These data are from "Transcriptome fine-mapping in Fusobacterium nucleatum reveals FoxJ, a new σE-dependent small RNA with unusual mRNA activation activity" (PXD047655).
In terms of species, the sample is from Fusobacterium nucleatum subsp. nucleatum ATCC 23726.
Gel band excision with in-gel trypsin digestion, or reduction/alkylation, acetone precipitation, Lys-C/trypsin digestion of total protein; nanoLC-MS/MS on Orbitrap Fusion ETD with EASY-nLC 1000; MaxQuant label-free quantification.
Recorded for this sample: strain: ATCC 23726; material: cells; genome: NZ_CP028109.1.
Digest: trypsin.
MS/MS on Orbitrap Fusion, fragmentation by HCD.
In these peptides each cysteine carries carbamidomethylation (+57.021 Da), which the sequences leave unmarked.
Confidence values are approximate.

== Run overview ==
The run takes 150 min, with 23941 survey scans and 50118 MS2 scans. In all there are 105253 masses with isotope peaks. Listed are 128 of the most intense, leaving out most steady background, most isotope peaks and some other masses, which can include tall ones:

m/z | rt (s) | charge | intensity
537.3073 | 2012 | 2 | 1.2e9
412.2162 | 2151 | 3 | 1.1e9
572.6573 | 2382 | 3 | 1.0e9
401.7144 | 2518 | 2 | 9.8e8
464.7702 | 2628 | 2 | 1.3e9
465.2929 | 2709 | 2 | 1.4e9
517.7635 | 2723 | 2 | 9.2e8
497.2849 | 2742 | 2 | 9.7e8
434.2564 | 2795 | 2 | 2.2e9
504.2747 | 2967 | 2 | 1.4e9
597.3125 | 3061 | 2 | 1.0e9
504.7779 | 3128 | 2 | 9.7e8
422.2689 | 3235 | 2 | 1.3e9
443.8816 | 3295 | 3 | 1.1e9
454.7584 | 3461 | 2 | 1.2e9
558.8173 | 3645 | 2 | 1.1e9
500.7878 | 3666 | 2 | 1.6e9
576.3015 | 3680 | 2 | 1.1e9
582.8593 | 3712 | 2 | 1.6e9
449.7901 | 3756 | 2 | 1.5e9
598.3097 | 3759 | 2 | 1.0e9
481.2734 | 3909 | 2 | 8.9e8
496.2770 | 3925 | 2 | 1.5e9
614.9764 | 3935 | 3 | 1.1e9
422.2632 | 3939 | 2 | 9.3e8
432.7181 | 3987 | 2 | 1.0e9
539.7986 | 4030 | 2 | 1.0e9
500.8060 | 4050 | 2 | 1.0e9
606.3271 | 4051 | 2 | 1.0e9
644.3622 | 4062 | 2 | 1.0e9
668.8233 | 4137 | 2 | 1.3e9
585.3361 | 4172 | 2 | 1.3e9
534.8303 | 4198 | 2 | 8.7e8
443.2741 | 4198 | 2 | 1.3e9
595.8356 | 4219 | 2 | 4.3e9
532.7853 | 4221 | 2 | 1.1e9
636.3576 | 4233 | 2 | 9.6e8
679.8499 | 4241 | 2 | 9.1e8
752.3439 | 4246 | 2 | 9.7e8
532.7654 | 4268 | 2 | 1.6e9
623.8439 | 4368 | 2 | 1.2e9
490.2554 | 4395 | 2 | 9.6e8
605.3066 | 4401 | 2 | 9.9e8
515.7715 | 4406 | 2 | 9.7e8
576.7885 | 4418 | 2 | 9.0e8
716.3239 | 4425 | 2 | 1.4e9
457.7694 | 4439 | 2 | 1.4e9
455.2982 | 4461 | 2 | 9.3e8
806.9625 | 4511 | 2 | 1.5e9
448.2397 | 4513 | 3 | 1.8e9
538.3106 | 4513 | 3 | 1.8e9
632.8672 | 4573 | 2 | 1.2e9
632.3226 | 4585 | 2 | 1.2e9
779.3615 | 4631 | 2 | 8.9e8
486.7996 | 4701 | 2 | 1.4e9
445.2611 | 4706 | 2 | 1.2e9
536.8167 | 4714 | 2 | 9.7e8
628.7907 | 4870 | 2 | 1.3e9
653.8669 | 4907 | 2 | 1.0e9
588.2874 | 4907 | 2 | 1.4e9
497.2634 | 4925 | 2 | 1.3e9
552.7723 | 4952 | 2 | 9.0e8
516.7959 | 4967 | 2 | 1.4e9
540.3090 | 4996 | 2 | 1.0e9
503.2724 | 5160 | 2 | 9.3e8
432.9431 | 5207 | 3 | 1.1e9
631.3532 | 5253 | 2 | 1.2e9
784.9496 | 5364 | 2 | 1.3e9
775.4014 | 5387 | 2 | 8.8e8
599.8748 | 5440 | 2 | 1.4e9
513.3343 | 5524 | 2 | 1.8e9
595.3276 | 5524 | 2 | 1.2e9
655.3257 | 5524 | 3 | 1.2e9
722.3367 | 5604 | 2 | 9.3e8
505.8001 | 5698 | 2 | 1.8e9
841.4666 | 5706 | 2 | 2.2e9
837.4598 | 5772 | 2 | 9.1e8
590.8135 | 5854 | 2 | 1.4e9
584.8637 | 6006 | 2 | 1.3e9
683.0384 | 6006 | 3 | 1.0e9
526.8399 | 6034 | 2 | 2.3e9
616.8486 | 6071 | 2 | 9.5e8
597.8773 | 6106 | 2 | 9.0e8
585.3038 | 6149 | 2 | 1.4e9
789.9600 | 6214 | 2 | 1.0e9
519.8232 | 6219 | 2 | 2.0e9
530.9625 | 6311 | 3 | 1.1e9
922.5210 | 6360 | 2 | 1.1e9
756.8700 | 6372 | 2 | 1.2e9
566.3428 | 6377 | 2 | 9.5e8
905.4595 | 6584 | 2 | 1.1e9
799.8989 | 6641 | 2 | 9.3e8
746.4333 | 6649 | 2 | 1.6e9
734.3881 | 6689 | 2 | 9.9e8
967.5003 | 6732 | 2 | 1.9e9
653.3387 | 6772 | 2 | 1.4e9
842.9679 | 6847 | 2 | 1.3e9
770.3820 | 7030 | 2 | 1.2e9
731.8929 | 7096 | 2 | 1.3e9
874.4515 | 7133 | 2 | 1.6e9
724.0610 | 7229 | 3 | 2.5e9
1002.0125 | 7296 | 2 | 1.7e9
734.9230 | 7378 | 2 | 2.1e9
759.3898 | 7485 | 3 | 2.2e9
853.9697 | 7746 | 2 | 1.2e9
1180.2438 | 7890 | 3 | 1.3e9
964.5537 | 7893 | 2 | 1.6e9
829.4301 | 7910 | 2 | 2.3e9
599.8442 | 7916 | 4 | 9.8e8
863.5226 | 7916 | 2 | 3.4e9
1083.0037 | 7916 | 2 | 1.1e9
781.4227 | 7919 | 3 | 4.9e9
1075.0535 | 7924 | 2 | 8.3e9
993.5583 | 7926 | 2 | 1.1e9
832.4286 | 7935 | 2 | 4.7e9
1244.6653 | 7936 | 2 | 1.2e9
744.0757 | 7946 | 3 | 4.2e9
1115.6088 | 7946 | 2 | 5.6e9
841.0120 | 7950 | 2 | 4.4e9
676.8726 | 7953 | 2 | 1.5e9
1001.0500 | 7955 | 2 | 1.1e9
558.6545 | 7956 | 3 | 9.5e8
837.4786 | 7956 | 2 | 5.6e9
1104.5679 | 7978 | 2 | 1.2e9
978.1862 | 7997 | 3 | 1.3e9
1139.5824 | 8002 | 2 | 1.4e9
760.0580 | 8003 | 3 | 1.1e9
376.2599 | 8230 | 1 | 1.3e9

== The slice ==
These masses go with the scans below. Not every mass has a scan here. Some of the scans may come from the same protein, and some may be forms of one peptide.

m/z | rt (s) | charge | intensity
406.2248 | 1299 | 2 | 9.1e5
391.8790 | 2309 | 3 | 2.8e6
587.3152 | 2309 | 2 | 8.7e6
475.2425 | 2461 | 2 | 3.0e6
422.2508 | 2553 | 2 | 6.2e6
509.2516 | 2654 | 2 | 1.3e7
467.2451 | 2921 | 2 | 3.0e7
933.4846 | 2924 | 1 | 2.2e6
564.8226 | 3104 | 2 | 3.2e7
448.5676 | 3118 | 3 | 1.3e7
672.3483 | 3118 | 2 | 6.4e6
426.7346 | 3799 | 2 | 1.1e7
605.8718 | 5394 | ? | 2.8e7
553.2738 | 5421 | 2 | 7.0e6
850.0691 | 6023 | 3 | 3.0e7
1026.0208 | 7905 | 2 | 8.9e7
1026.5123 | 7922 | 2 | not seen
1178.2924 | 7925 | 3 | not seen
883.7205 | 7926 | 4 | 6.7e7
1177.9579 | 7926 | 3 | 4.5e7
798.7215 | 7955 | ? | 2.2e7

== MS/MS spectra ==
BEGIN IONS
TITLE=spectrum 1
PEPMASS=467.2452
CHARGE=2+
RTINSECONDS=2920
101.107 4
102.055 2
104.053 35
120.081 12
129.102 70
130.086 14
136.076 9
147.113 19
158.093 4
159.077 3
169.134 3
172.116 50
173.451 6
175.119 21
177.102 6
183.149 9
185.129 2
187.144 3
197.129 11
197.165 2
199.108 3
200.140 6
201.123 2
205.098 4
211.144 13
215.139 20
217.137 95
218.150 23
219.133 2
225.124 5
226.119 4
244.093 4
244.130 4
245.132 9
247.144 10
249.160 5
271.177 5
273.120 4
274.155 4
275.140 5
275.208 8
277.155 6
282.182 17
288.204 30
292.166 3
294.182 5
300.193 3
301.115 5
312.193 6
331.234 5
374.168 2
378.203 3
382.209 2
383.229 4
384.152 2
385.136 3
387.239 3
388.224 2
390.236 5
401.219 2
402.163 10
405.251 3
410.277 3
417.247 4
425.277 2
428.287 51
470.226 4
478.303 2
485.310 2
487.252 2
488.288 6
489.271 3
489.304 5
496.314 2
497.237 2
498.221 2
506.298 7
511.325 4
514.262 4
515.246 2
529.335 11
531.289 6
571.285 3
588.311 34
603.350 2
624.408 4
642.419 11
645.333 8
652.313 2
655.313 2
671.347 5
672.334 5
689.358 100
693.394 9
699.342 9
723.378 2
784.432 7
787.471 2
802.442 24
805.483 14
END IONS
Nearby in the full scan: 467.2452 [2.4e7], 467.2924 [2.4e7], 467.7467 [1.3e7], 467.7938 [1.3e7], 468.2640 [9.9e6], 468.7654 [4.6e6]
Rank 1: MLTGNEIR (almost certain)
Protein: Alanine--tRNA ligase (alaS, D5RBP3)
Assignments: [(102.055, "imm E"), (104.053, "imm M"), (158.093, "y1-NH3+"), (175.119, "y1+"), (217.137, "a2+"), (245.132, "b2+"), (271.177, "y2-NH3+"), (273.120, "internal TGN"), (288.204, "y2+"), (301.115, "internal GNE"), (402.163, "internal TGNE"), (417.247, "y3+"), (514.262, "y4-NH3+"), (531.289, "y4+"), (571.285, "y5-NH3+"), (588.311, "y5+"), (671.347, "y6-H2O+"), (672.334, "y6-NH3+"), (689.358, "y6+"), (784.432, "y7-H2O+"), (802.442, "y7+")]
Another precursor seems to contribute: KYLTPLAK/2 at m/z 467.29, with y1+ 147.113, y2+ 218.150, b2+ 292.166, y3+ 331.234, b3+ 405.251, y4+ 428.287, b4+ 506.298, y5+ 529.335, b5+ 603.350, y6+ 642.419, b7+ 787.471, y7+ 805.483

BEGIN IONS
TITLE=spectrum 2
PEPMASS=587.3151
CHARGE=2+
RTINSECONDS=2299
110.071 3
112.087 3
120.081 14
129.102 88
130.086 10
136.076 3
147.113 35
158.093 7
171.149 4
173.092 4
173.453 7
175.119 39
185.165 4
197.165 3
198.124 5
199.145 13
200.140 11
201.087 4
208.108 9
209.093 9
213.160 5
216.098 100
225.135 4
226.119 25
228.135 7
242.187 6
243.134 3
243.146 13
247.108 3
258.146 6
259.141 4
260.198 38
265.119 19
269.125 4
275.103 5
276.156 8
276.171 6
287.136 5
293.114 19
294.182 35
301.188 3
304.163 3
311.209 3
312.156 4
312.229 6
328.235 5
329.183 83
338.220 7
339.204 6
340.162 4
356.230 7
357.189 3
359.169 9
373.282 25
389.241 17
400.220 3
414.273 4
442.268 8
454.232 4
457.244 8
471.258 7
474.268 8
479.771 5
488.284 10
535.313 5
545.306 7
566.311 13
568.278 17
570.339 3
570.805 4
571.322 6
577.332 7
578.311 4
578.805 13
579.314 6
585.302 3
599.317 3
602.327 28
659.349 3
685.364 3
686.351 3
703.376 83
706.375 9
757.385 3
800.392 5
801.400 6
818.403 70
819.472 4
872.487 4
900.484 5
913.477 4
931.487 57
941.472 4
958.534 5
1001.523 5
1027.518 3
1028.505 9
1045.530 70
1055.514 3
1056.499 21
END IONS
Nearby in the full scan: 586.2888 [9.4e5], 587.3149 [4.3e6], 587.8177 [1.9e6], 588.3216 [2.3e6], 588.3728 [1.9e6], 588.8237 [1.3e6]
Rank 1: KNIDTGAGLER (almost certain)
Protein: Alanine--tRNA ligase (alaS, D5RBP3)
Assignments: [(112.087, "imm R-NH3"), (158.093, "y1-NH3+"), (175.119, "y1+"), (225.135, "b2-H2O+"), (226.119, "b2-NH3+"), (243.146, "b2+"), (287.136, "y2-NH3+"), (304.163, "y2+"), (328.235, "a3+"), (338.220, "b3-H2O+"), (339.204, "b3-NH3+"), (356.230, "b3+"), (400.220, "y3-NH3+"), (454.232, "b4-NH3+"), (457.244, "y4-NH3+"), (471.258, "b4+"), (474.268, "y4+"), (545.306, "y5+"), (578.311, "precursor-H2O++"), (578.805, "precursor-NH3++"), (585.302, "y6-NH3+"), (602.327, "y6+"), (685.364, "y7-H2O+"), (686.351, "y7-NH3+"), (703.376, "y7+"), (757.385, "b8+"), (800.392, "y8-H2O+"), (818.403, "y8+"), (913.477, "y9-H2O+"), (931.487, "y9+"), (1027.518, "y10-H2O+"), (1028.505, "y10-NH3+"), (1045.530, "y10+")]

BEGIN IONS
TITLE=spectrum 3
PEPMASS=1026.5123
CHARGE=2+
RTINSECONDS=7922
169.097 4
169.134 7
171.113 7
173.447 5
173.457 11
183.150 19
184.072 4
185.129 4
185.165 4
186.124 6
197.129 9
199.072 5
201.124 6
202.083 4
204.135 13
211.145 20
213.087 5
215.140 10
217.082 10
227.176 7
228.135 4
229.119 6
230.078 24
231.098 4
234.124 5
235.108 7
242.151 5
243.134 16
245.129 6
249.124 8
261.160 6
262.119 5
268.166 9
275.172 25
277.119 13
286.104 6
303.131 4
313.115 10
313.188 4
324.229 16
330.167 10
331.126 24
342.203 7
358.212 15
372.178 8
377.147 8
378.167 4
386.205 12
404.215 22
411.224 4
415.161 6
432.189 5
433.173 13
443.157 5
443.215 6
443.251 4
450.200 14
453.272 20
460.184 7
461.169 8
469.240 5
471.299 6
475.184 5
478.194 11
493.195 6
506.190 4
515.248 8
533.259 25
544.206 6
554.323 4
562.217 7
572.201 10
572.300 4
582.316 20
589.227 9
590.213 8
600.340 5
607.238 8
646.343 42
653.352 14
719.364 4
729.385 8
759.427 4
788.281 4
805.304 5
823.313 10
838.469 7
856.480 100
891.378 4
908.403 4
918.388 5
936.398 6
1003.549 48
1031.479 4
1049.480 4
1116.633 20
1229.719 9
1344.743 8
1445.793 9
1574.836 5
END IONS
Rank 1: TN(+0.98)NFETDLLFPILEEAGK (highly likely)
Protein: Alanine--tRNA ligase (alaS, D5RBP3)
Assignments: [(183.150, "internal PI-CO"), (186.124, "y2-H2O+"), (199.072, "b2-H2O+"), (201.124, "internal DL-CO"), (202.083, "internal N(+0.98)N-CO"), (204.135, "y2+"), (211.145, "internal PI"), (213.087, "internal ET-H2O"), (215.140, "internal LE-CO"), (217.082, "b2+"), (227.176, "internal LL"), (229.119, "internal DL"), (230.078, "internal N(+0.98)N"), (231.098, "internal ET"), (234.124, "internal NF-CO"), (243.134, "internal LE"), (245.129, "internal FP"), (249.124, "internal FE-CO"), (261.160, "internal LF"), (262.119, "internal NF"), (275.172, "y3+"), (277.119, "internal FE"), (303.131, "a3+"), (313.115, "b3-H2O+"), (324.229, "internal PIL"), (330.167, "internal TDL"), (331.126, "b3+"), (342.203, "internal DLL"), (358.212, "internal LFP"), (372.178, "internal LEE"), (377.147, "internal N(+0.98)NF"), (378.167, "internal FET"), (386.205, "y4-H2O+"), (404.215, "y4+"), (443.215, "internal LEEA"), (443.251, "internal TDLL"), (450.200, "a4+"), (453.272, "internal PILE"), (460.184, "b4-H2O+"), (461.169, "b4-NH3+"), (471.299, "internal LLFP"), (478.194, "b4+"), (493.195, "internal FETD"), (506.190, "internal N(+0.98)NFE"), (515.248, "y5-H2O+"), (533.259, "y5+"), (582.316, "internal PILEE"), (589.227, "b5-H2O+"), (590.213, "b5-NH3+"), (607.238, "b5+"), (646.343, "y6+"), (653.352, "internal PILEEA"), (759.427, "y7+"), (805.304, "b7-H2O+"), (823.313, "b7+"), (838.469, "y8-H2O+"), (856.480, "y8+"), (908.403, "a8+"), (918.388, "b8-H2O+"), (936.398, "b8+"), (1003.549, "y9+"), (1031.479, "b9-H2O+"), (1049.480, "b9+"), (1116.633, "y10+"), (1229.719, "y11+"), (1344.743, "y12+"), (1445.793, "y13+"), (1574.836, "y14+")]

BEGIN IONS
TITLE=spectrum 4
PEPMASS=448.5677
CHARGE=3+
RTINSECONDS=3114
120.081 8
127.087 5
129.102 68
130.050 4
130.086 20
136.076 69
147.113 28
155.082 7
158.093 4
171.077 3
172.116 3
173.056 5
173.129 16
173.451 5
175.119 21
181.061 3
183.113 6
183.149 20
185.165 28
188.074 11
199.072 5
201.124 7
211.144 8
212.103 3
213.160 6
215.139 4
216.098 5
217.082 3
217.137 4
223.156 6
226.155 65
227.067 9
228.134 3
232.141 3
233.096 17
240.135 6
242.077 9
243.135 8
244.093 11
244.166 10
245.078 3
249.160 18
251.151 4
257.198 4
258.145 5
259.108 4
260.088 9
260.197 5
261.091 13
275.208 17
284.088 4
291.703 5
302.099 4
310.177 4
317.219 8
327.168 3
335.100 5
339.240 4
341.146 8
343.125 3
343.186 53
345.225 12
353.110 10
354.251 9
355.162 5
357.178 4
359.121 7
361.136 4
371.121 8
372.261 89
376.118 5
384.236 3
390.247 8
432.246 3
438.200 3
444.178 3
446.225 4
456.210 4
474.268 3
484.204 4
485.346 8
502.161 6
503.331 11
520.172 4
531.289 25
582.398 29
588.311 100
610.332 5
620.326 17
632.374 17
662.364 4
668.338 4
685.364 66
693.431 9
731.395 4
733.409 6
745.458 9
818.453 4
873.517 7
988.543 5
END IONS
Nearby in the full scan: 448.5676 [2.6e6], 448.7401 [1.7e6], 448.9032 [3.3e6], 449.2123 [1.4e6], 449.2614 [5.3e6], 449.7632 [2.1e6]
Rank 1: MEDGSLEPLPKK (almost certain)
Protein: Alanine--tRNA ligase (alaS, D5RBP3)
Assignments: [(129.102, "y1-H2O+"), (130.086, "y1-NH3+"), (147.113, "y1+"), (233.096, "a2+"), (240.135, "internal GSL-H2O"), (242.077, "internal DGS-H2O"), (257.198, "y2-H2O+"), (258.145, "internal GSL"), (260.088, "internal DGS"), (261.091, "b2+"), (275.208, "y2+"), (284.088, "internal EDG-H2O"), (291.703, "y5++"), (302.099, "internal EDG"), (339.240, "internal LPK"), (354.251, "y3-H2O+"), (372.261, "y3+"), (376.118, "b3+"), (485.346, "y4+"), (502.161, "b5-H2O+"), (520.172, "b5+"), (582.398, "y5+"), (693.431, "y6-H2O+")]
Another precursor seems to contribute: INEDGAIEISKR/3 at m/z 448.91, with y1+ 175.119, b2+ 228.134, b3+ 357.178, y3+ 390.247, y4+ 503.331, y5+ 632.374, y6+ 745.458, y8+ 873.517, y9+ 988.543

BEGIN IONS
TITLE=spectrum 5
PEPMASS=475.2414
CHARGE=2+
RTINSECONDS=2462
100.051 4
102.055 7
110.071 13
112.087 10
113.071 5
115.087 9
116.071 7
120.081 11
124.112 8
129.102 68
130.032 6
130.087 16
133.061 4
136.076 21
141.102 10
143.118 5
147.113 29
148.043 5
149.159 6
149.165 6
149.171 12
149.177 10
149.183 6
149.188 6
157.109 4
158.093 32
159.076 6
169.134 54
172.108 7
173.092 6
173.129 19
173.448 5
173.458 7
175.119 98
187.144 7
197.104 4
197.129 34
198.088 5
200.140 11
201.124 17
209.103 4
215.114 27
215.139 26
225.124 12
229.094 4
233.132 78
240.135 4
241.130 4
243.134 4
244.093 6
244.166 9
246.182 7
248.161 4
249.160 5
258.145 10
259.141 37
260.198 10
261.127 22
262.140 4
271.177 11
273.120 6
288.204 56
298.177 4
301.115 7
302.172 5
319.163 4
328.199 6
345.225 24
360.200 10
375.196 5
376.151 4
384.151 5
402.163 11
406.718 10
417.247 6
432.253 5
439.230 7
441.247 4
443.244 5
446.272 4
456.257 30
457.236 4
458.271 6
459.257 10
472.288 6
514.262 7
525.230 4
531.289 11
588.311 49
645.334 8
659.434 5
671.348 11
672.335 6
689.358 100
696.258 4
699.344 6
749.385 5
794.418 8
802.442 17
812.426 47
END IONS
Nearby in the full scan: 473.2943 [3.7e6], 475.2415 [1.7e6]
Relative to scan 1, this peptide measures about 15.99 Da heavier. The peaks in common include that scan's y1+, y2+, y3+, y4+, y5+, y6+ and y7+. Moved by the same mass: scan 1's b2+ to 261.127.
Rank 1: M(+15.99)LTGNEIR (almost certain)
Protein: Alanine--tRNA ligase (alaS, D5RBP3)
Assignments: [(102.055, "imm E"), (112.087, "imm R-NH3"), (157.109, "y1-H2O+"), (158.093, "y1-NH3+"), (175.119, "y1+"), (197.129, "b2-CH4SO+"), (233.132, "a2+"), (261.127, "b2+"), (271.177, "y2-NH3+"), (273.120, "internal TGN"), (288.204, "y2+"), (298.177, "b3-CH4SO+"), (301.115, "internal GNE"), (402.163, "internal TGNE"), (417.247, "y3+"), (443.244, "precursor-CH4SO++"), (514.262, "y4-NH3+"), (531.289, "y4+"), (588.311, "y5+"), (671.348, "y6-H2O+"), (672.335, "y6-NH3+"), (689.358, "y6+"), (802.442, "y7+")]

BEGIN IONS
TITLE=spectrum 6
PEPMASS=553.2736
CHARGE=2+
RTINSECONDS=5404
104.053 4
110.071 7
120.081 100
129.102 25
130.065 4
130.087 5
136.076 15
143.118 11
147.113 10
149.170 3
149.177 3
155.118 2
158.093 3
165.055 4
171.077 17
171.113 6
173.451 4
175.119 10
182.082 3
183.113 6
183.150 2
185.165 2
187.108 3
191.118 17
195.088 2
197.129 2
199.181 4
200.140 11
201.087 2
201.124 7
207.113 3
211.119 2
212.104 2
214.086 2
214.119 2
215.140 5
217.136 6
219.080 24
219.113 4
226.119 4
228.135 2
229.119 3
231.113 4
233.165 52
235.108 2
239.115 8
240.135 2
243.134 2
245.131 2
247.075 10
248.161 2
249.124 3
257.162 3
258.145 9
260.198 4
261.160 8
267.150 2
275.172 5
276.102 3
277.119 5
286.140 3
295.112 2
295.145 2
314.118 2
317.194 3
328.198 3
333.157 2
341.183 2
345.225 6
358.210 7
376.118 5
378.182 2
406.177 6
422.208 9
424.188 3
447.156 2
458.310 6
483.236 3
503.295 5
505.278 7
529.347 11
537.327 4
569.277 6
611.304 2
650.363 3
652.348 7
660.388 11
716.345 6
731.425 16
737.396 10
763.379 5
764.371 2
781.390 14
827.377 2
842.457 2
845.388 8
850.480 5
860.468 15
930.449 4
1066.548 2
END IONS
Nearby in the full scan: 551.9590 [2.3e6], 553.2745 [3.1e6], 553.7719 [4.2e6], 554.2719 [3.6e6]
Rank 1: FIEFFM(+15.99)QK (almost certain)
Protein: Alanine--tRNA ligase (alaS, D5RBP3)
Assignments: [(104.053, "imm M"), (120.081, "imm F"), (129.102, "y1-H2O+"), (130.087, "y1-NH3+"), (147.113, "y1+"), (233.165, "a2+"), (257.162, "y2-H2O+"), (258.145, "y2-NH3+"), (261.160, "b2+"), (275.172, "y2+"), (358.210, "y3-CH4SO+"), (406.177, "internal EFF-H2O"), (422.208, "y3+"), (424.188, "internal EFF"), (505.278, "y4-CH4SO+"), (569.277, "y4+"), (652.348, "y5-CH4SO+"), (716.345, "y5+"), (781.390, "y6-CH4SO+"), (827.377, "y6-H2O+"), (845.388, "y6+")]
Another precursor seems to contribute: DMEAMAIGLR/2 at m/z 553.77, with y1+ 175.119, b2+ 247.075, y3+ 345.225, b3+ 376.118, b4+ 447.156, y4+ 458.310, y5+ 529.347, y6+ 660.388, y7+ 731.425, y8+ 860.468

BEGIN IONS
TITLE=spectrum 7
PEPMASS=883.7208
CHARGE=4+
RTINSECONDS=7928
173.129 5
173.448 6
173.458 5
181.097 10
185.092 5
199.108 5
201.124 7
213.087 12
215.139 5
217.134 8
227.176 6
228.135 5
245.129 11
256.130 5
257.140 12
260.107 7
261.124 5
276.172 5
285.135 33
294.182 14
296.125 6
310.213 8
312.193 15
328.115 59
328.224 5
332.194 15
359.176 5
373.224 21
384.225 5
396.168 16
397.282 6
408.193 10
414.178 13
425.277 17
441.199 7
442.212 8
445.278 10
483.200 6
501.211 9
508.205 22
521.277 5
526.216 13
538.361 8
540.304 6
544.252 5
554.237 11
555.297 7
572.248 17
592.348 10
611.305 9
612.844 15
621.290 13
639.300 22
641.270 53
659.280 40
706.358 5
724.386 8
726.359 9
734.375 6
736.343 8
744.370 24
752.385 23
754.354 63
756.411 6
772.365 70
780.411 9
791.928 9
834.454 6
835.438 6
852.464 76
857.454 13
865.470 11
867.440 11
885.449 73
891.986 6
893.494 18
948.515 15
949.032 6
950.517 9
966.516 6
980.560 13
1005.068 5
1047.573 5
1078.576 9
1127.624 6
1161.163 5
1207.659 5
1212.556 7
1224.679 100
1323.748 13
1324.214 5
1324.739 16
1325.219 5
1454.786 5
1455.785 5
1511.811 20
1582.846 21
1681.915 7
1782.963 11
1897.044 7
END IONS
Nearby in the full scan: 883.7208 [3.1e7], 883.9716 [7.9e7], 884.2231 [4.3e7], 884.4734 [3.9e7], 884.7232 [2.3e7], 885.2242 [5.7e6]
Rank 1: HFESASLIPDDPTLLLTVAGMVPFKPYFLGQK (almost certain)
Protein: Alanine--tRNA ligase (alaS, D5RBP3)
Assignments: [(173.129, "internal SL-CO"), (181.097, "internal PT-H2O"), (185.092, "internal PD-CO"), (199.108, "internal PT"), (201.124, "internal SL"), (213.087, "internal PD"), (215.139, "internal TL"), (217.134, "internal PF-CO"), (227.176, "internal LI"), (228.135, "internal VAG"), (245.129, "internal PF"), (257.140, "a2+"), (260.107, "internal AGM"), (261.124, "internal PY"), (276.172, "internal FK"), (285.135, "b2+"), (294.182, "internal PTL-H2O"), (310.213, "internal TLL-H2O"), (312.193, "internal PTL"), (328.115, "internal PDD"), (328.224, "internal TLL"), (332.194, "y3+"), (359.176, "internal VAGM"), (373.224, "internal PFK"), (396.168, "b3-H2O+"), (408.193, "internal PYF"), (414.178, "b3+"), (425.277, "internal PTLL"), (441.199, "internal IPDD"), (445.278, "y4+"), (483.200, "b4-H2O+"), (501.211, "b4+"), (521.277, "internal PYFL"), (526.216, "internal PDDPT"), (538.361, "internal PTLLL"), (544.252, "a5+"), (554.237, "b5-H2O+"), (572.248, "b5+"), (592.348, "y5+"), (612.844, "y10++"), (639.300, "internal PDDPTL"), (641.270, "b6-H2O+"), (659.280, "b6+"), (706.358, "internal PYFLGQ"), (744.370, "a7+"), (754.354, "b7-H2O+"), (756.411, "y13++"), (772.365, "b7+"), (780.411, "internal PFKPYF"), (791.928, "y14++"), (835.438, "y7-NH3+"), (852.464, "y7+"), (857.454, "a8+"), (867.440, "b8-H2O+"), (885.449, "b8+"), (891.986, "y16++"), (966.516, "b18-H2O++"), (980.560, "y8+"), (1005.068, "y18++"), (1127.624, "y9+"), (1207.659, "y10-NH3+"), (1212.556, "b11+"), (1224.679, "y10+"), (1323.748, "y11+"), (1324.214, "y24++"), (1454.786, "y12+"), (1455.785, "y12+ isotope"), (1511.811, "y13+"), (1582.846, "y14+"), (1681.915, "y15+"), (1782.963, "y16+")]

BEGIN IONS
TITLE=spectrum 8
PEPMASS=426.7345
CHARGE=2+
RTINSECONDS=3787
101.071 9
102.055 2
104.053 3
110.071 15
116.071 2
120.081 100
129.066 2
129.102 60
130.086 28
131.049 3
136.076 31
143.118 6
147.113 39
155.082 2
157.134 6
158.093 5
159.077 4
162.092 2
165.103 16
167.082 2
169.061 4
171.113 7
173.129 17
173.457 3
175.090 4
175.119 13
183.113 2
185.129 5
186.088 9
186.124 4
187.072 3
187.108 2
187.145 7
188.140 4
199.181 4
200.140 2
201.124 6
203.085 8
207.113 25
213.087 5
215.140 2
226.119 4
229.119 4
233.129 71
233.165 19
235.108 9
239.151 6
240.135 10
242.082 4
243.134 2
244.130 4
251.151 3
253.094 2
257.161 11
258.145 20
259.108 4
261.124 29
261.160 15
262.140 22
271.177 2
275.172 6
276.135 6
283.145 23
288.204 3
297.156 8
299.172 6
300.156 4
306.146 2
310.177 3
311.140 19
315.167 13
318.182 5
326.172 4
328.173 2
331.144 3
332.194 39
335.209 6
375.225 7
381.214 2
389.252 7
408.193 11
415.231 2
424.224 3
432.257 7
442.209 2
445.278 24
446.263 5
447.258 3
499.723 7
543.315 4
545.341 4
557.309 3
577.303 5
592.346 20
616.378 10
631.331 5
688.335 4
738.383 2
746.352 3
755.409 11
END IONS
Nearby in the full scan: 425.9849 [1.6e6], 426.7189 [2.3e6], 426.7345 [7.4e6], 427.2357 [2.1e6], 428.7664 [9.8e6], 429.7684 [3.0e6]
Compared with scan 7, this peptide measures about 2679.40 Da lighter. Shared peaks include scan 7's y3+, y4+ and y5+.
Rank 1: PYFLGQK (almost certain)
Protein: Alanine--tRNA ligase (alaS, D5RBP3)
Assignments: [(101.071, "imm Q"), (120.081, "imm F"), (129.102, "y1-H2O+"), (130.086, "y1-NH3+"), (136.076, "imm Y"), (143.118, "internal LG-CO"), (147.113, "y1+"), (158.093, "internal GQ-CO"), (171.113, "internal LG"), (186.088, "internal GQ"), (233.129, "a2+"), (233.165, "internal FL-CO"), (257.161, "y2-H2O+"), (258.145, "y2-NH3+"), (261.124, "b2+"), (261.160, "internal FL"), (275.172, "y2+"), (283.145, "internal YF-CO"), (299.172, "internal LGQ"), (311.140, "internal YF"), (315.167, "y3-NH3+"), (318.182, "internal FLG"), (332.194, "y3+"), (408.193, "b3+"), (424.224, "internal YFL"), (445.278, "y4+"), (592.346, "y5+"), (738.383, "y6-NH3+"), (755.409, "y6+")]

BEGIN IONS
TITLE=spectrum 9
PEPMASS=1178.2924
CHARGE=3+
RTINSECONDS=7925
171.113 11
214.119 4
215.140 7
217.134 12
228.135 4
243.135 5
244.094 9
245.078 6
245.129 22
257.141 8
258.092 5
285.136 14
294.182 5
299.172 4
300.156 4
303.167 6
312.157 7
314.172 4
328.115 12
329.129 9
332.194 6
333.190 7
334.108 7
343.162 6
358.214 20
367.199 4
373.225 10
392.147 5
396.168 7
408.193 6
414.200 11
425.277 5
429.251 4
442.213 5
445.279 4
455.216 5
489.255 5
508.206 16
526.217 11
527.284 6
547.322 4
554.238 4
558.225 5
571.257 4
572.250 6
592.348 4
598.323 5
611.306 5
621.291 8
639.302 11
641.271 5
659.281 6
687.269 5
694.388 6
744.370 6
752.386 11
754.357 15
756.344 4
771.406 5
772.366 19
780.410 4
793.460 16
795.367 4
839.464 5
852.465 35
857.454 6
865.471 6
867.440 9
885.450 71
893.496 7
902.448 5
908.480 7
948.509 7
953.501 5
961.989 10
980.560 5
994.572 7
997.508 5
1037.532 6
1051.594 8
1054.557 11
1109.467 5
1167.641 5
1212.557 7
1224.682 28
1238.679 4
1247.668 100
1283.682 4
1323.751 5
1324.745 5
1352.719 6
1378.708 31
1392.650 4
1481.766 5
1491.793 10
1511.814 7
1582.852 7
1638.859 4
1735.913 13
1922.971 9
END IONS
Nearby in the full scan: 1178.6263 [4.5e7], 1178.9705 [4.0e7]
Rank 1: HFESASLIPDDPTLLLTVAGMVPFKPYFLGQK selected as M+1 (almost certain)
Protein: Alanine--tRNA ligase (alaS, D5RBP3)
Assignments: [(228.135, "internal VAG"), (257.141, "a2+"), (285.136, "b2+"), (299.172, "internal LGQ"), (328.115, "internal PDD"), (332.194, "y3+"), (373.225, "internal PFK"), (396.168, "b3-H2O+"), (408.193, "internal PYF"), (425.277, "internal PTLL"), (445.279, "y4+"), (526.217, "internal PDDPT"), (554.238, "b5-H2O+"), (572.250, "b5+"), (592.348, "y5+"), (639.302, "internal PDDPTL"), (641.271, "b6-H2O+"), (659.281, "b6+"), (744.370, "a7+"), (754.357, "b7-H2O+"), (772.366, "b7+"), (780.410, "internal PFKPYF"), (852.465, "y7+"), (857.454, "a8+"), (867.440, "b8-H2O+"), (885.450, "b8+"), (980.560, "y8+"), (1212.557, "b11+"), (1224.682, "y10+"), (1323.751, "y11+"), (1324.745, "y11+ isotope"), (1392.650, "b13-H2O+"), (1511.814, "y13+"), (1582.852, "y14+")]

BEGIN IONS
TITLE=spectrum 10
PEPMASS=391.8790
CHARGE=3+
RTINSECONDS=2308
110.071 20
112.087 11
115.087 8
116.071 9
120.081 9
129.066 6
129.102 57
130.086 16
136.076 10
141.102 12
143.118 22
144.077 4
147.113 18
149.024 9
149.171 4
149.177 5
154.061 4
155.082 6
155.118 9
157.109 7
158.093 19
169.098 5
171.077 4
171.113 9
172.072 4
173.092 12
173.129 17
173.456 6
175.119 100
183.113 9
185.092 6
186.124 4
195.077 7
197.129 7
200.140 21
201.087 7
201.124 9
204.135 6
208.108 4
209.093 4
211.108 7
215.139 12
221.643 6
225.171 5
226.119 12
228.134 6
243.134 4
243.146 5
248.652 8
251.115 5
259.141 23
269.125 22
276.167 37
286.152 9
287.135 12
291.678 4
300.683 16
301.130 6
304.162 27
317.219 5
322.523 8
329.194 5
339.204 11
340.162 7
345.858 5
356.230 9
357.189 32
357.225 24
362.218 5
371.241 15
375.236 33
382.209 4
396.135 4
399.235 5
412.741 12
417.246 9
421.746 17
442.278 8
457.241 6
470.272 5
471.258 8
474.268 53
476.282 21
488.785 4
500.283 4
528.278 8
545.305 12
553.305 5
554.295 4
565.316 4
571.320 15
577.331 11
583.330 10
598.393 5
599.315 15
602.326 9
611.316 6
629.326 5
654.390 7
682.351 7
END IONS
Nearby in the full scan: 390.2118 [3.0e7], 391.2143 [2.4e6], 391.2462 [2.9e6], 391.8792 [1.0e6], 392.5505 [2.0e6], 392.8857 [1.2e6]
Same neutral mass as scan 2, in a different charge state and at about the same time. Recurring here: scan 2's b2+, b3+, b4+, y1+, y2+, y4+, y5+ and y6+.
Rank 1: KNIDTGAGLER (almost certain)
Protein: Alanine--tRNA ligase (alaS, D5RBP3)
Assignments: [(112.087, "imm R-NH3"), (157.109, "y1-H2O+"), (158.093, "y1-NH3+"), (175.119, "y1+"), (226.119, "b2-NH3+"), (243.146, "b2+"), (286.152, "y2-H2O+"), (287.135, "y2-NH3+"), (304.162, "y2+"), (339.204, "b3-NH3+"), (356.230, "b3+"), (399.235, "y3-H2O+"), (417.246, "y3+"), (457.241, "y4-NH3+"), (471.258, "b4+"), (474.268, "y4+"), (528.278, "y5-NH3+"), (545.305, "y5+"), (554.295, "b5-H2O+"), (602.326, "y6+"), (611.316, "b6-H2O+"), (629.326, "b6+"), (682.351, "b7-H2O+")]

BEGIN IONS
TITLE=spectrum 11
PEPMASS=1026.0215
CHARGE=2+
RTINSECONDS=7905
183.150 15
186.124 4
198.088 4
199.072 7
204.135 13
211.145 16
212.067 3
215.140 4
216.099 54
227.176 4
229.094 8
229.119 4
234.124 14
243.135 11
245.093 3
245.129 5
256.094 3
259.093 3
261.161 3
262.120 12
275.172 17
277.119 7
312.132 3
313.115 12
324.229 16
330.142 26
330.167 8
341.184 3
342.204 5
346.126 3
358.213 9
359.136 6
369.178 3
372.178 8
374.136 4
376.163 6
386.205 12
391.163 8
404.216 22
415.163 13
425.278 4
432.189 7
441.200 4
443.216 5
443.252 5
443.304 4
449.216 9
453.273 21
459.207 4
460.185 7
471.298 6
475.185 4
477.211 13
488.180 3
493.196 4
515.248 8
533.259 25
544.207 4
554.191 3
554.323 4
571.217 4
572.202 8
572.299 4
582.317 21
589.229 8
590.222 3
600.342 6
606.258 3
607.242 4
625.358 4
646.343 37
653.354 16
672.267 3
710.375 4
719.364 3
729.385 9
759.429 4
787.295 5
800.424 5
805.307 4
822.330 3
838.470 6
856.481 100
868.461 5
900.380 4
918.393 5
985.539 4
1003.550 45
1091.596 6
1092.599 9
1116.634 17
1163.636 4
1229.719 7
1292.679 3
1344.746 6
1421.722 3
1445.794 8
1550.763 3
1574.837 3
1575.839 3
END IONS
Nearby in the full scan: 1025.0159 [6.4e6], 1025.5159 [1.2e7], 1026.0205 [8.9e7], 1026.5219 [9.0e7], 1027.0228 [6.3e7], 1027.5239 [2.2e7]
Relative to scan 3, this peptide measures about 0.98 Da lighter. The peaks in common include scan 3's y7+, y8+, y9+, y10+, y11+, y12+, y13+ and y14+. Moved by the same mass: that scan's b2+ to 216.099, b3+ to 330.142, b4+ to 477.211, b5+ to 606.258, b7+ to 822.330.
Rank 1: TNNFETDLLFPILEEAGK (almost certain)
Protein: Alanine--tRNA ligase (alaS, D5RBP3)
Assignments: [(183.150, "internal PI-CO"), (186.124, "y2-H2O+"), (198.088, "b2-H2O+"), (199.072, "b2-NH3+"), (204.135, "y2+"), (211.145, "internal PI"), (215.140, "internal LE-CO"), (216.099, "b2+"), (227.176, "internal LL"), (229.094, "internal NN"), (229.119, "internal DL"), (234.124, "internal NF-CO"), (243.135, "internal LE"), (245.129, "internal FP"), (259.093, "internal EE"), (261.161, "internal LF"), (262.120, "internal NF"), (275.172, "y3+"), (277.119, "internal FE"), (312.132, "b3-H2O+"), (313.115, "b3-NH3+"), (324.229, "internal PIL"), (330.142, "b3+"), (330.167, "internal TDL"), (342.204, "internal DLL"), (346.126, "internal ETD"), (358.213, "internal LFP"), (372.178, "internal LEE"), (376.163, "internal NNF"), (386.205, "y4-H2O+"), (391.163, "internal NFE"), (404.216, "y4+"), (443.216, "internal LEEA"), (443.252, "internal TDLL"), (449.216, "a4+"), (453.273, "internal PILE"), (459.207, "internal ETDL"), (460.185, "b4-NH3+"), (471.298, "internal LLFP"), (477.211, "b4+"), (493.196, "internal FETD"), (515.248, "y5-H2O+"), (533.259, "y5+"), (582.317, "internal PILEE"), (589.229, "b5-NH3+"), (606.258, "b5+"), (646.343, "y6+"), (653.354, "internal PILEEA"), (759.429, "y7+"), (805.307, "b7-NH3+"), (822.330, "b7+"), (838.470, "y8-H2O+"), (856.481, "y8+"), (918.393, "b8-NH3+"), (985.539, "y9-H2O+"), (1003.550, "y9+"), (1116.634, "y10+"), (1229.719, "y11+"), (1344.746, "y12+"), (1445.794, "y13+"), (1574.837, "y14+"), (1575.839, "y14+ isotope")]

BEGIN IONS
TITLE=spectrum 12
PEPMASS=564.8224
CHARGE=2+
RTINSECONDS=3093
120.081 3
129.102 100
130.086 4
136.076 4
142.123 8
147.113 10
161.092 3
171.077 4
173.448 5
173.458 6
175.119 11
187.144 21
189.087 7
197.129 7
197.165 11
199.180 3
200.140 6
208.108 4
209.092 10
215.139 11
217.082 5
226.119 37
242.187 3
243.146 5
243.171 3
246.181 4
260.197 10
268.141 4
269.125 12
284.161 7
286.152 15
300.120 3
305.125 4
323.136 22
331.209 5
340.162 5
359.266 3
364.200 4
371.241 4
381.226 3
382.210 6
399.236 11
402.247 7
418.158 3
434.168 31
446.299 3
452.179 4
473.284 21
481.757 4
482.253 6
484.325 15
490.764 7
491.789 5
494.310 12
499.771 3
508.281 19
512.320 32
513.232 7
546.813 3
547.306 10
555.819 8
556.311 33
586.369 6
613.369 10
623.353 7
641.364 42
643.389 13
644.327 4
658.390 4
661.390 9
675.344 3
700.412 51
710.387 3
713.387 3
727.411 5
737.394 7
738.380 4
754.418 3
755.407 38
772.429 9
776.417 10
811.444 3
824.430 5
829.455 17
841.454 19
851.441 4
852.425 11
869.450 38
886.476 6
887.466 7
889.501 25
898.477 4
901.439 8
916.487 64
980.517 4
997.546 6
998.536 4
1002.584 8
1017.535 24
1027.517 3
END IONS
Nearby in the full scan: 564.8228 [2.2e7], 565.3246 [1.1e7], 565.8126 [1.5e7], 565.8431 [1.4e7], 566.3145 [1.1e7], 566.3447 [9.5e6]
Rank 1: IVSEGGIAAGVR (almost certain)
Protein: a variant or close relative of Alanine--tRNA ligase (alaS, D5RBP3)
Assignments: [(175.119, "y1+"), (331.209, "y3+"), (402.247, "y4+"), (473.284, "y5+"), (499.771, "y11-NH3++"), (508.281, "y11++"), (555.819, "precursor-H2O++"), (556.311, "precursor-NH3++"), (586.369, "y6+"), (643.389, "y7+"), (700.412, "y8+"), (811.444, "y9-H2O+"), (829.455, "y9+"), (898.477, "y10-H2O+"), (916.487, "y10+"), (997.546, "y11-H2O+"), (998.536, "y11-NH3+")]
Another precursor seems to contribute: ERLLENNKI/2 at m/z 564.82, with y2+ 260.197, b2+ 286.152, b3+ 399.236, b4+ 512.320, b5+ 641.364, b6+ 755.407, b7+ 869.450

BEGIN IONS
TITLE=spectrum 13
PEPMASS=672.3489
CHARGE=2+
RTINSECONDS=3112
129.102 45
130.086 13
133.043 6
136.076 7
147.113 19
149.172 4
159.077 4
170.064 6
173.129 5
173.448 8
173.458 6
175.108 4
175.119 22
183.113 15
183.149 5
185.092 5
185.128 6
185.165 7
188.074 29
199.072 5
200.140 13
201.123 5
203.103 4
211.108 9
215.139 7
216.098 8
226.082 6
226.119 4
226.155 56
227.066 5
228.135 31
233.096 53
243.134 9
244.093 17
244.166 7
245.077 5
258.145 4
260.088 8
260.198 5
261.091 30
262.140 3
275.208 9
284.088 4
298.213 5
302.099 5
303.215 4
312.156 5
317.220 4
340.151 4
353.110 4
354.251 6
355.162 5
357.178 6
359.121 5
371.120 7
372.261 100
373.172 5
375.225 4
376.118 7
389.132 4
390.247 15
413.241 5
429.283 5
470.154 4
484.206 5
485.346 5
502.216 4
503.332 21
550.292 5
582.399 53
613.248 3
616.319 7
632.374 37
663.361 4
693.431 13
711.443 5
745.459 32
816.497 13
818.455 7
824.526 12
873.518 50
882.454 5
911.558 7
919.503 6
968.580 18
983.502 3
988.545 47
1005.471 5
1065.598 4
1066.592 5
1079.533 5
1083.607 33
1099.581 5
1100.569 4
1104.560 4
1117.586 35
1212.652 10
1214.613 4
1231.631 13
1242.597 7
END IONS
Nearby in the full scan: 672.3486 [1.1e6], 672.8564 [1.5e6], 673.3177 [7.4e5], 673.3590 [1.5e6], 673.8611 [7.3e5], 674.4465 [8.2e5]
The same neutral mass as scan 4, at another charge and at about the same time. Shared peaks include scan 4's b2+, b3+, y1+, y2+, y3+, y4+ and y5+.
Rank 1: MEDGSLEPLPKK (almost certain)
Protein: Alanine--tRNA ligase (alaS, D5RBP3)
Assignments: [(129.102, "y1-H2O+"), (130.086, "y1-NH3+"), (147.113, "y1+"), (233.096, "a2+"), (258.145, "internal GSL"), (260.088, "internal DGS"), (261.091, "b2+"), (275.208, "y2+"), (284.088, "internal EDG-H2O"), (302.099, "internal EDG"), (354.251, "y3-H2O+"), (372.261, "y3+"), (373.172, "internal DGSL"), (376.118, "b3+"), (389.132, "internal EDGS"), (485.346, "y4+"), (582.399, "y5+"), (693.431, "y6-H2O+"), (711.443, "y6+"), (824.526, "y7+"), (911.558, "y8+"), (968.580, "y9+"), (1065.598, "y10-H2O+"), (1083.607, "y10+"), (1212.652, "y11+")]
Another precursor seems to contribute: INEDGAIEISKR/2 at m/z 672.86, with y1+ 175.119, b2+ 228.135, y2+ 303.215, b3+ 357.178, y3+ 390.247, y4+ 503.332, y5+ 632.374, y6+ 745.459, y7+ 816.497, y8+ 873.518, y9+ 988.545, y10+ 1117.586, y11+ 1231.631

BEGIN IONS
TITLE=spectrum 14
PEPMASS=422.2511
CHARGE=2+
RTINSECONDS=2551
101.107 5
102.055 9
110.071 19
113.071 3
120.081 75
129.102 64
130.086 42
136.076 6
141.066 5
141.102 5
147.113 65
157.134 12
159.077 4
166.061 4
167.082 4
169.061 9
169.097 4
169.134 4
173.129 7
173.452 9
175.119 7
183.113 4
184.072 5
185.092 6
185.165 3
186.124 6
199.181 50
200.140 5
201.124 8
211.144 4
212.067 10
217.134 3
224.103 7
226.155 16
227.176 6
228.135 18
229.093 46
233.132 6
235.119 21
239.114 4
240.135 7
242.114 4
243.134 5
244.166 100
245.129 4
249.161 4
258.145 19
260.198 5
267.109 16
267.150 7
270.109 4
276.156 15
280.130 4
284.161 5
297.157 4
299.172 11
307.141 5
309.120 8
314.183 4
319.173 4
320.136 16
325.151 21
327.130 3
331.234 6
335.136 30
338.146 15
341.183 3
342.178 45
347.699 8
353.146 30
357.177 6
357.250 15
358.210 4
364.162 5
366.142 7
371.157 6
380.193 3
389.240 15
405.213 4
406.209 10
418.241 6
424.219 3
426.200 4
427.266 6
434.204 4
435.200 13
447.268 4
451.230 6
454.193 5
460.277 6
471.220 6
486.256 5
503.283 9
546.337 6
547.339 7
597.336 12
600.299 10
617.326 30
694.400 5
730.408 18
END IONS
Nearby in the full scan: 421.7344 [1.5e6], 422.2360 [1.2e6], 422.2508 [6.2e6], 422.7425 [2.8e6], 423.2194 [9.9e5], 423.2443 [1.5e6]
Rank 1: IINNLEK (about even) / ILNNIEK (about even)
Leucine and isoleucine cannot be told apart here.
Protein: a variant or close relative of Alanine--tRNA ligase (alaS, D5RBP3)
Assignments under the best match: [(101.107, "imm K"), (102.055, "imm E"), (129.102, "y1-H2O+"), (130.086, "y1-NH3+"), (147.113, "y1+"), (199.181, "a2+"), (227.176, "b2+"), (258.145, "y2-H2O+"), (276.156, "y2+"), (342.178, "internal INN"), (357.177, "internal NLE"), (389.240, "y3+"), (471.220, "internal NNLE"), (486.256, "y4-NH3+"), (503.283, "y4+"), (600.299, "y5-NH3+"), (617.326, "y5+"), (730.408, "y6+")]

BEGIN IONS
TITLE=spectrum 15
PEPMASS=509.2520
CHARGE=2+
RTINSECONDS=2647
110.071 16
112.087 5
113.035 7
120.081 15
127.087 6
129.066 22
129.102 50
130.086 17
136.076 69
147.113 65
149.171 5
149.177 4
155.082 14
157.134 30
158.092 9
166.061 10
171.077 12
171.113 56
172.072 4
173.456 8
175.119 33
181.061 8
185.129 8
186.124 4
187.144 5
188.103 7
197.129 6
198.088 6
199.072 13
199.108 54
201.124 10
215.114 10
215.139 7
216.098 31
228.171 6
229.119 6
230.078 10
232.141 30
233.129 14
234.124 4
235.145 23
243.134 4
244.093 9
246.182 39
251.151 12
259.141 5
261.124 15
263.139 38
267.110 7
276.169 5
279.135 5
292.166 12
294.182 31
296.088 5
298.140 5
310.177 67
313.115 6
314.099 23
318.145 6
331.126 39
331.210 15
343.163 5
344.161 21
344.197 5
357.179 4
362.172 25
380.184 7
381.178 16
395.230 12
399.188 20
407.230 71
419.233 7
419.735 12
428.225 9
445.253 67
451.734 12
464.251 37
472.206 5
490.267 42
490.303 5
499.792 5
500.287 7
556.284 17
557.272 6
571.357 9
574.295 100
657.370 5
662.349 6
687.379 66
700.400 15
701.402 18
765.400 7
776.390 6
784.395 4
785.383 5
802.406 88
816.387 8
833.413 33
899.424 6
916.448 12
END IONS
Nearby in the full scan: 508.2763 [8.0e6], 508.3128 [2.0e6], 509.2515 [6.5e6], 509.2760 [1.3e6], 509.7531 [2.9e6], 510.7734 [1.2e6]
Rank 1: TNDLENVGR (almost certain)
Protein: Alanine--tRNA ligase (alaS, D5RBP3)
Assignments: [(112.087, "imm R-NH3"), (158.092, "y1-NH3+"), (175.119, "y1+"), (188.103, "a2+"), (198.088, "b2-H2O+"), (199.072, "b2-NH3+"), (215.114, "y2-NH3+"), (216.098, "b2+"), (232.141, "y2+"), (279.135, "y5-NH3++"), (313.115, "b3-H2O+"), (314.099, "b3-NH3+"), (331.126, "b3+"), (331.210, "y3+"), (343.163, "internal NDL"), (344.197, "y6++"), (357.179, "internal LEN"), (428.225, "y4-NH3+"), (445.253, "y4+"), (472.206, "internal NDLE"), (556.284, "y5-H2O+"), (557.272, "y5-NH3+"), (574.295, "y5+"), (687.379, "y6+"), (784.395, "y7-H2O+"), (785.383, "y7-NH3+"), (802.406, "y7+"), (899.424, "y8-NH3+"), (916.448, "y8+")]

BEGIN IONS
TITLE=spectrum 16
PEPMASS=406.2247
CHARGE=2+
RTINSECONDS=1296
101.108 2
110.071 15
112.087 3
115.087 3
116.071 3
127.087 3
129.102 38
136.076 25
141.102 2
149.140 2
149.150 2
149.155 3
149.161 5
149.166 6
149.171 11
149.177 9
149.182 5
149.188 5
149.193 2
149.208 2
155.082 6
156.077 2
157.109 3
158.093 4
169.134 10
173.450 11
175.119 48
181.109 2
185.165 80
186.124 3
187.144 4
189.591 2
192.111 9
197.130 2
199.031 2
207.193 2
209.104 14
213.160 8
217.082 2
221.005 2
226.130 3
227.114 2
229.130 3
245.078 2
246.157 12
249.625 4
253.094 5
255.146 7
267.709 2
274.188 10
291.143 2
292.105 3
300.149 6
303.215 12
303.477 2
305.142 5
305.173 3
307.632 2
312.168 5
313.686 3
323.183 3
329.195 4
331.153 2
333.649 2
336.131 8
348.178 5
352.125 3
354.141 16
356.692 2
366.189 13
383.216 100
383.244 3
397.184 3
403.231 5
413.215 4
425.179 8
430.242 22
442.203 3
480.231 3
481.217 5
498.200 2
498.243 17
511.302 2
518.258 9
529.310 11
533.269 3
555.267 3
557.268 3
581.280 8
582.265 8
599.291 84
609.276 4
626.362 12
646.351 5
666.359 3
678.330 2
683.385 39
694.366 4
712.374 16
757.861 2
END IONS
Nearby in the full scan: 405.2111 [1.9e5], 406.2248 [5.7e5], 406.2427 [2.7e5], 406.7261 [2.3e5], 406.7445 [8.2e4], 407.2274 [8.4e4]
Rank 1: VITDHAR (almost certain)
Protein: Alanine--tRNA ligase (alaS, D5RBP3)
Assignments: [(110.071, "imm H"), (112.087, "imm R-NH3"), (157.109, "y1-H2O+"), (158.093, "y1-NH3+"), (175.119, "y1+"), (181.109, "internal HA-CO"), (185.165, "a2+"), (209.104, "internal HA"), (213.160, "b2+"), (217.082, "internal TD"), (229.130, "y2-NH3+"), (246.157, "y2+"), (249.625, "y4++"), (253.094, "internal DH"), (291.143, "y5-H2O++"), (300.149, "y5++"), (336.131, "internal TDH-H2O"), (348.178, "y6-NH3++"), (354.141, "internal TDH"), (356.692, "y6++"), (366.189, "y3-NH3+"), (383.216, "y3+"), (425.179, "internal TDHA"), (480.231, "y4-H2O+"), (481.217, "y4-NH3+"), (498.243, "y4+"), (581.280, "y5-H2O+"), (582.265, "y5-NH3+"), (599.291, "y5+"), (694.366, "y6-H2O+"), (712.374, "y6+")]

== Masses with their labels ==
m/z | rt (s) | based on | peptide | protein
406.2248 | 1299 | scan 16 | VITDHAR | alaS
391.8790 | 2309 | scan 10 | KNIDTGAGLER | alaS
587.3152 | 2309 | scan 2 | KNIDTGAGLER | alaS
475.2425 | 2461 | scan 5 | M(+15.99)LTGNEIR | alaS
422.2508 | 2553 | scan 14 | IINNLEK (I or L uncertain) | a variant or close relative of alaS
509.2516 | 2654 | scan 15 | TNDLENVGR | alaS
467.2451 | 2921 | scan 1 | MLTGNEIR | alaS
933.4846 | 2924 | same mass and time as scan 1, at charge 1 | MLTGNEIR | alaS
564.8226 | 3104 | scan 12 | IVSEGGIAAGVR | a variant or close relative of alaS
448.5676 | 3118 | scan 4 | MEDGSLEPLPKK | alaS
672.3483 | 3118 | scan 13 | MEDGSLEPLPKK | alaS
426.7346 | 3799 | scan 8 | PYFLGQK | alaS
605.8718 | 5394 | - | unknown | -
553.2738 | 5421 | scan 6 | FIEFFM(+15.99)QK | alaS
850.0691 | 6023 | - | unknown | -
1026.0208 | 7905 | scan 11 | TNNFETDLLFPILEEAGK | alaS
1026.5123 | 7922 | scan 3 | TN(+0.98)NFETDLLFPILEEAGK | alaS
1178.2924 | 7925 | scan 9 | HFESASLIPDDPTLLLTVAGMVPFKPYFLGQK selected as M+1 | alaS
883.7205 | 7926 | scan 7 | HFESASLIPDDPTLLLTVAGMVPFKPYFLGQK | alaS
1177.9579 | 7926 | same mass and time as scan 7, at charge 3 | HFESASLIPDDPTLLLTVAGMVPFKPYFLGQK | alaS
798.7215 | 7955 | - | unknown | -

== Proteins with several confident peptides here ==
- Scans 1, 2, 3, 4, 5, 6, 7, 8, 9, 10, 11, 12, 13, 14, 15 and 16: 11 peptides of Alanine--tRNA ligase (alaS, D5RBP3) or of its close relatives.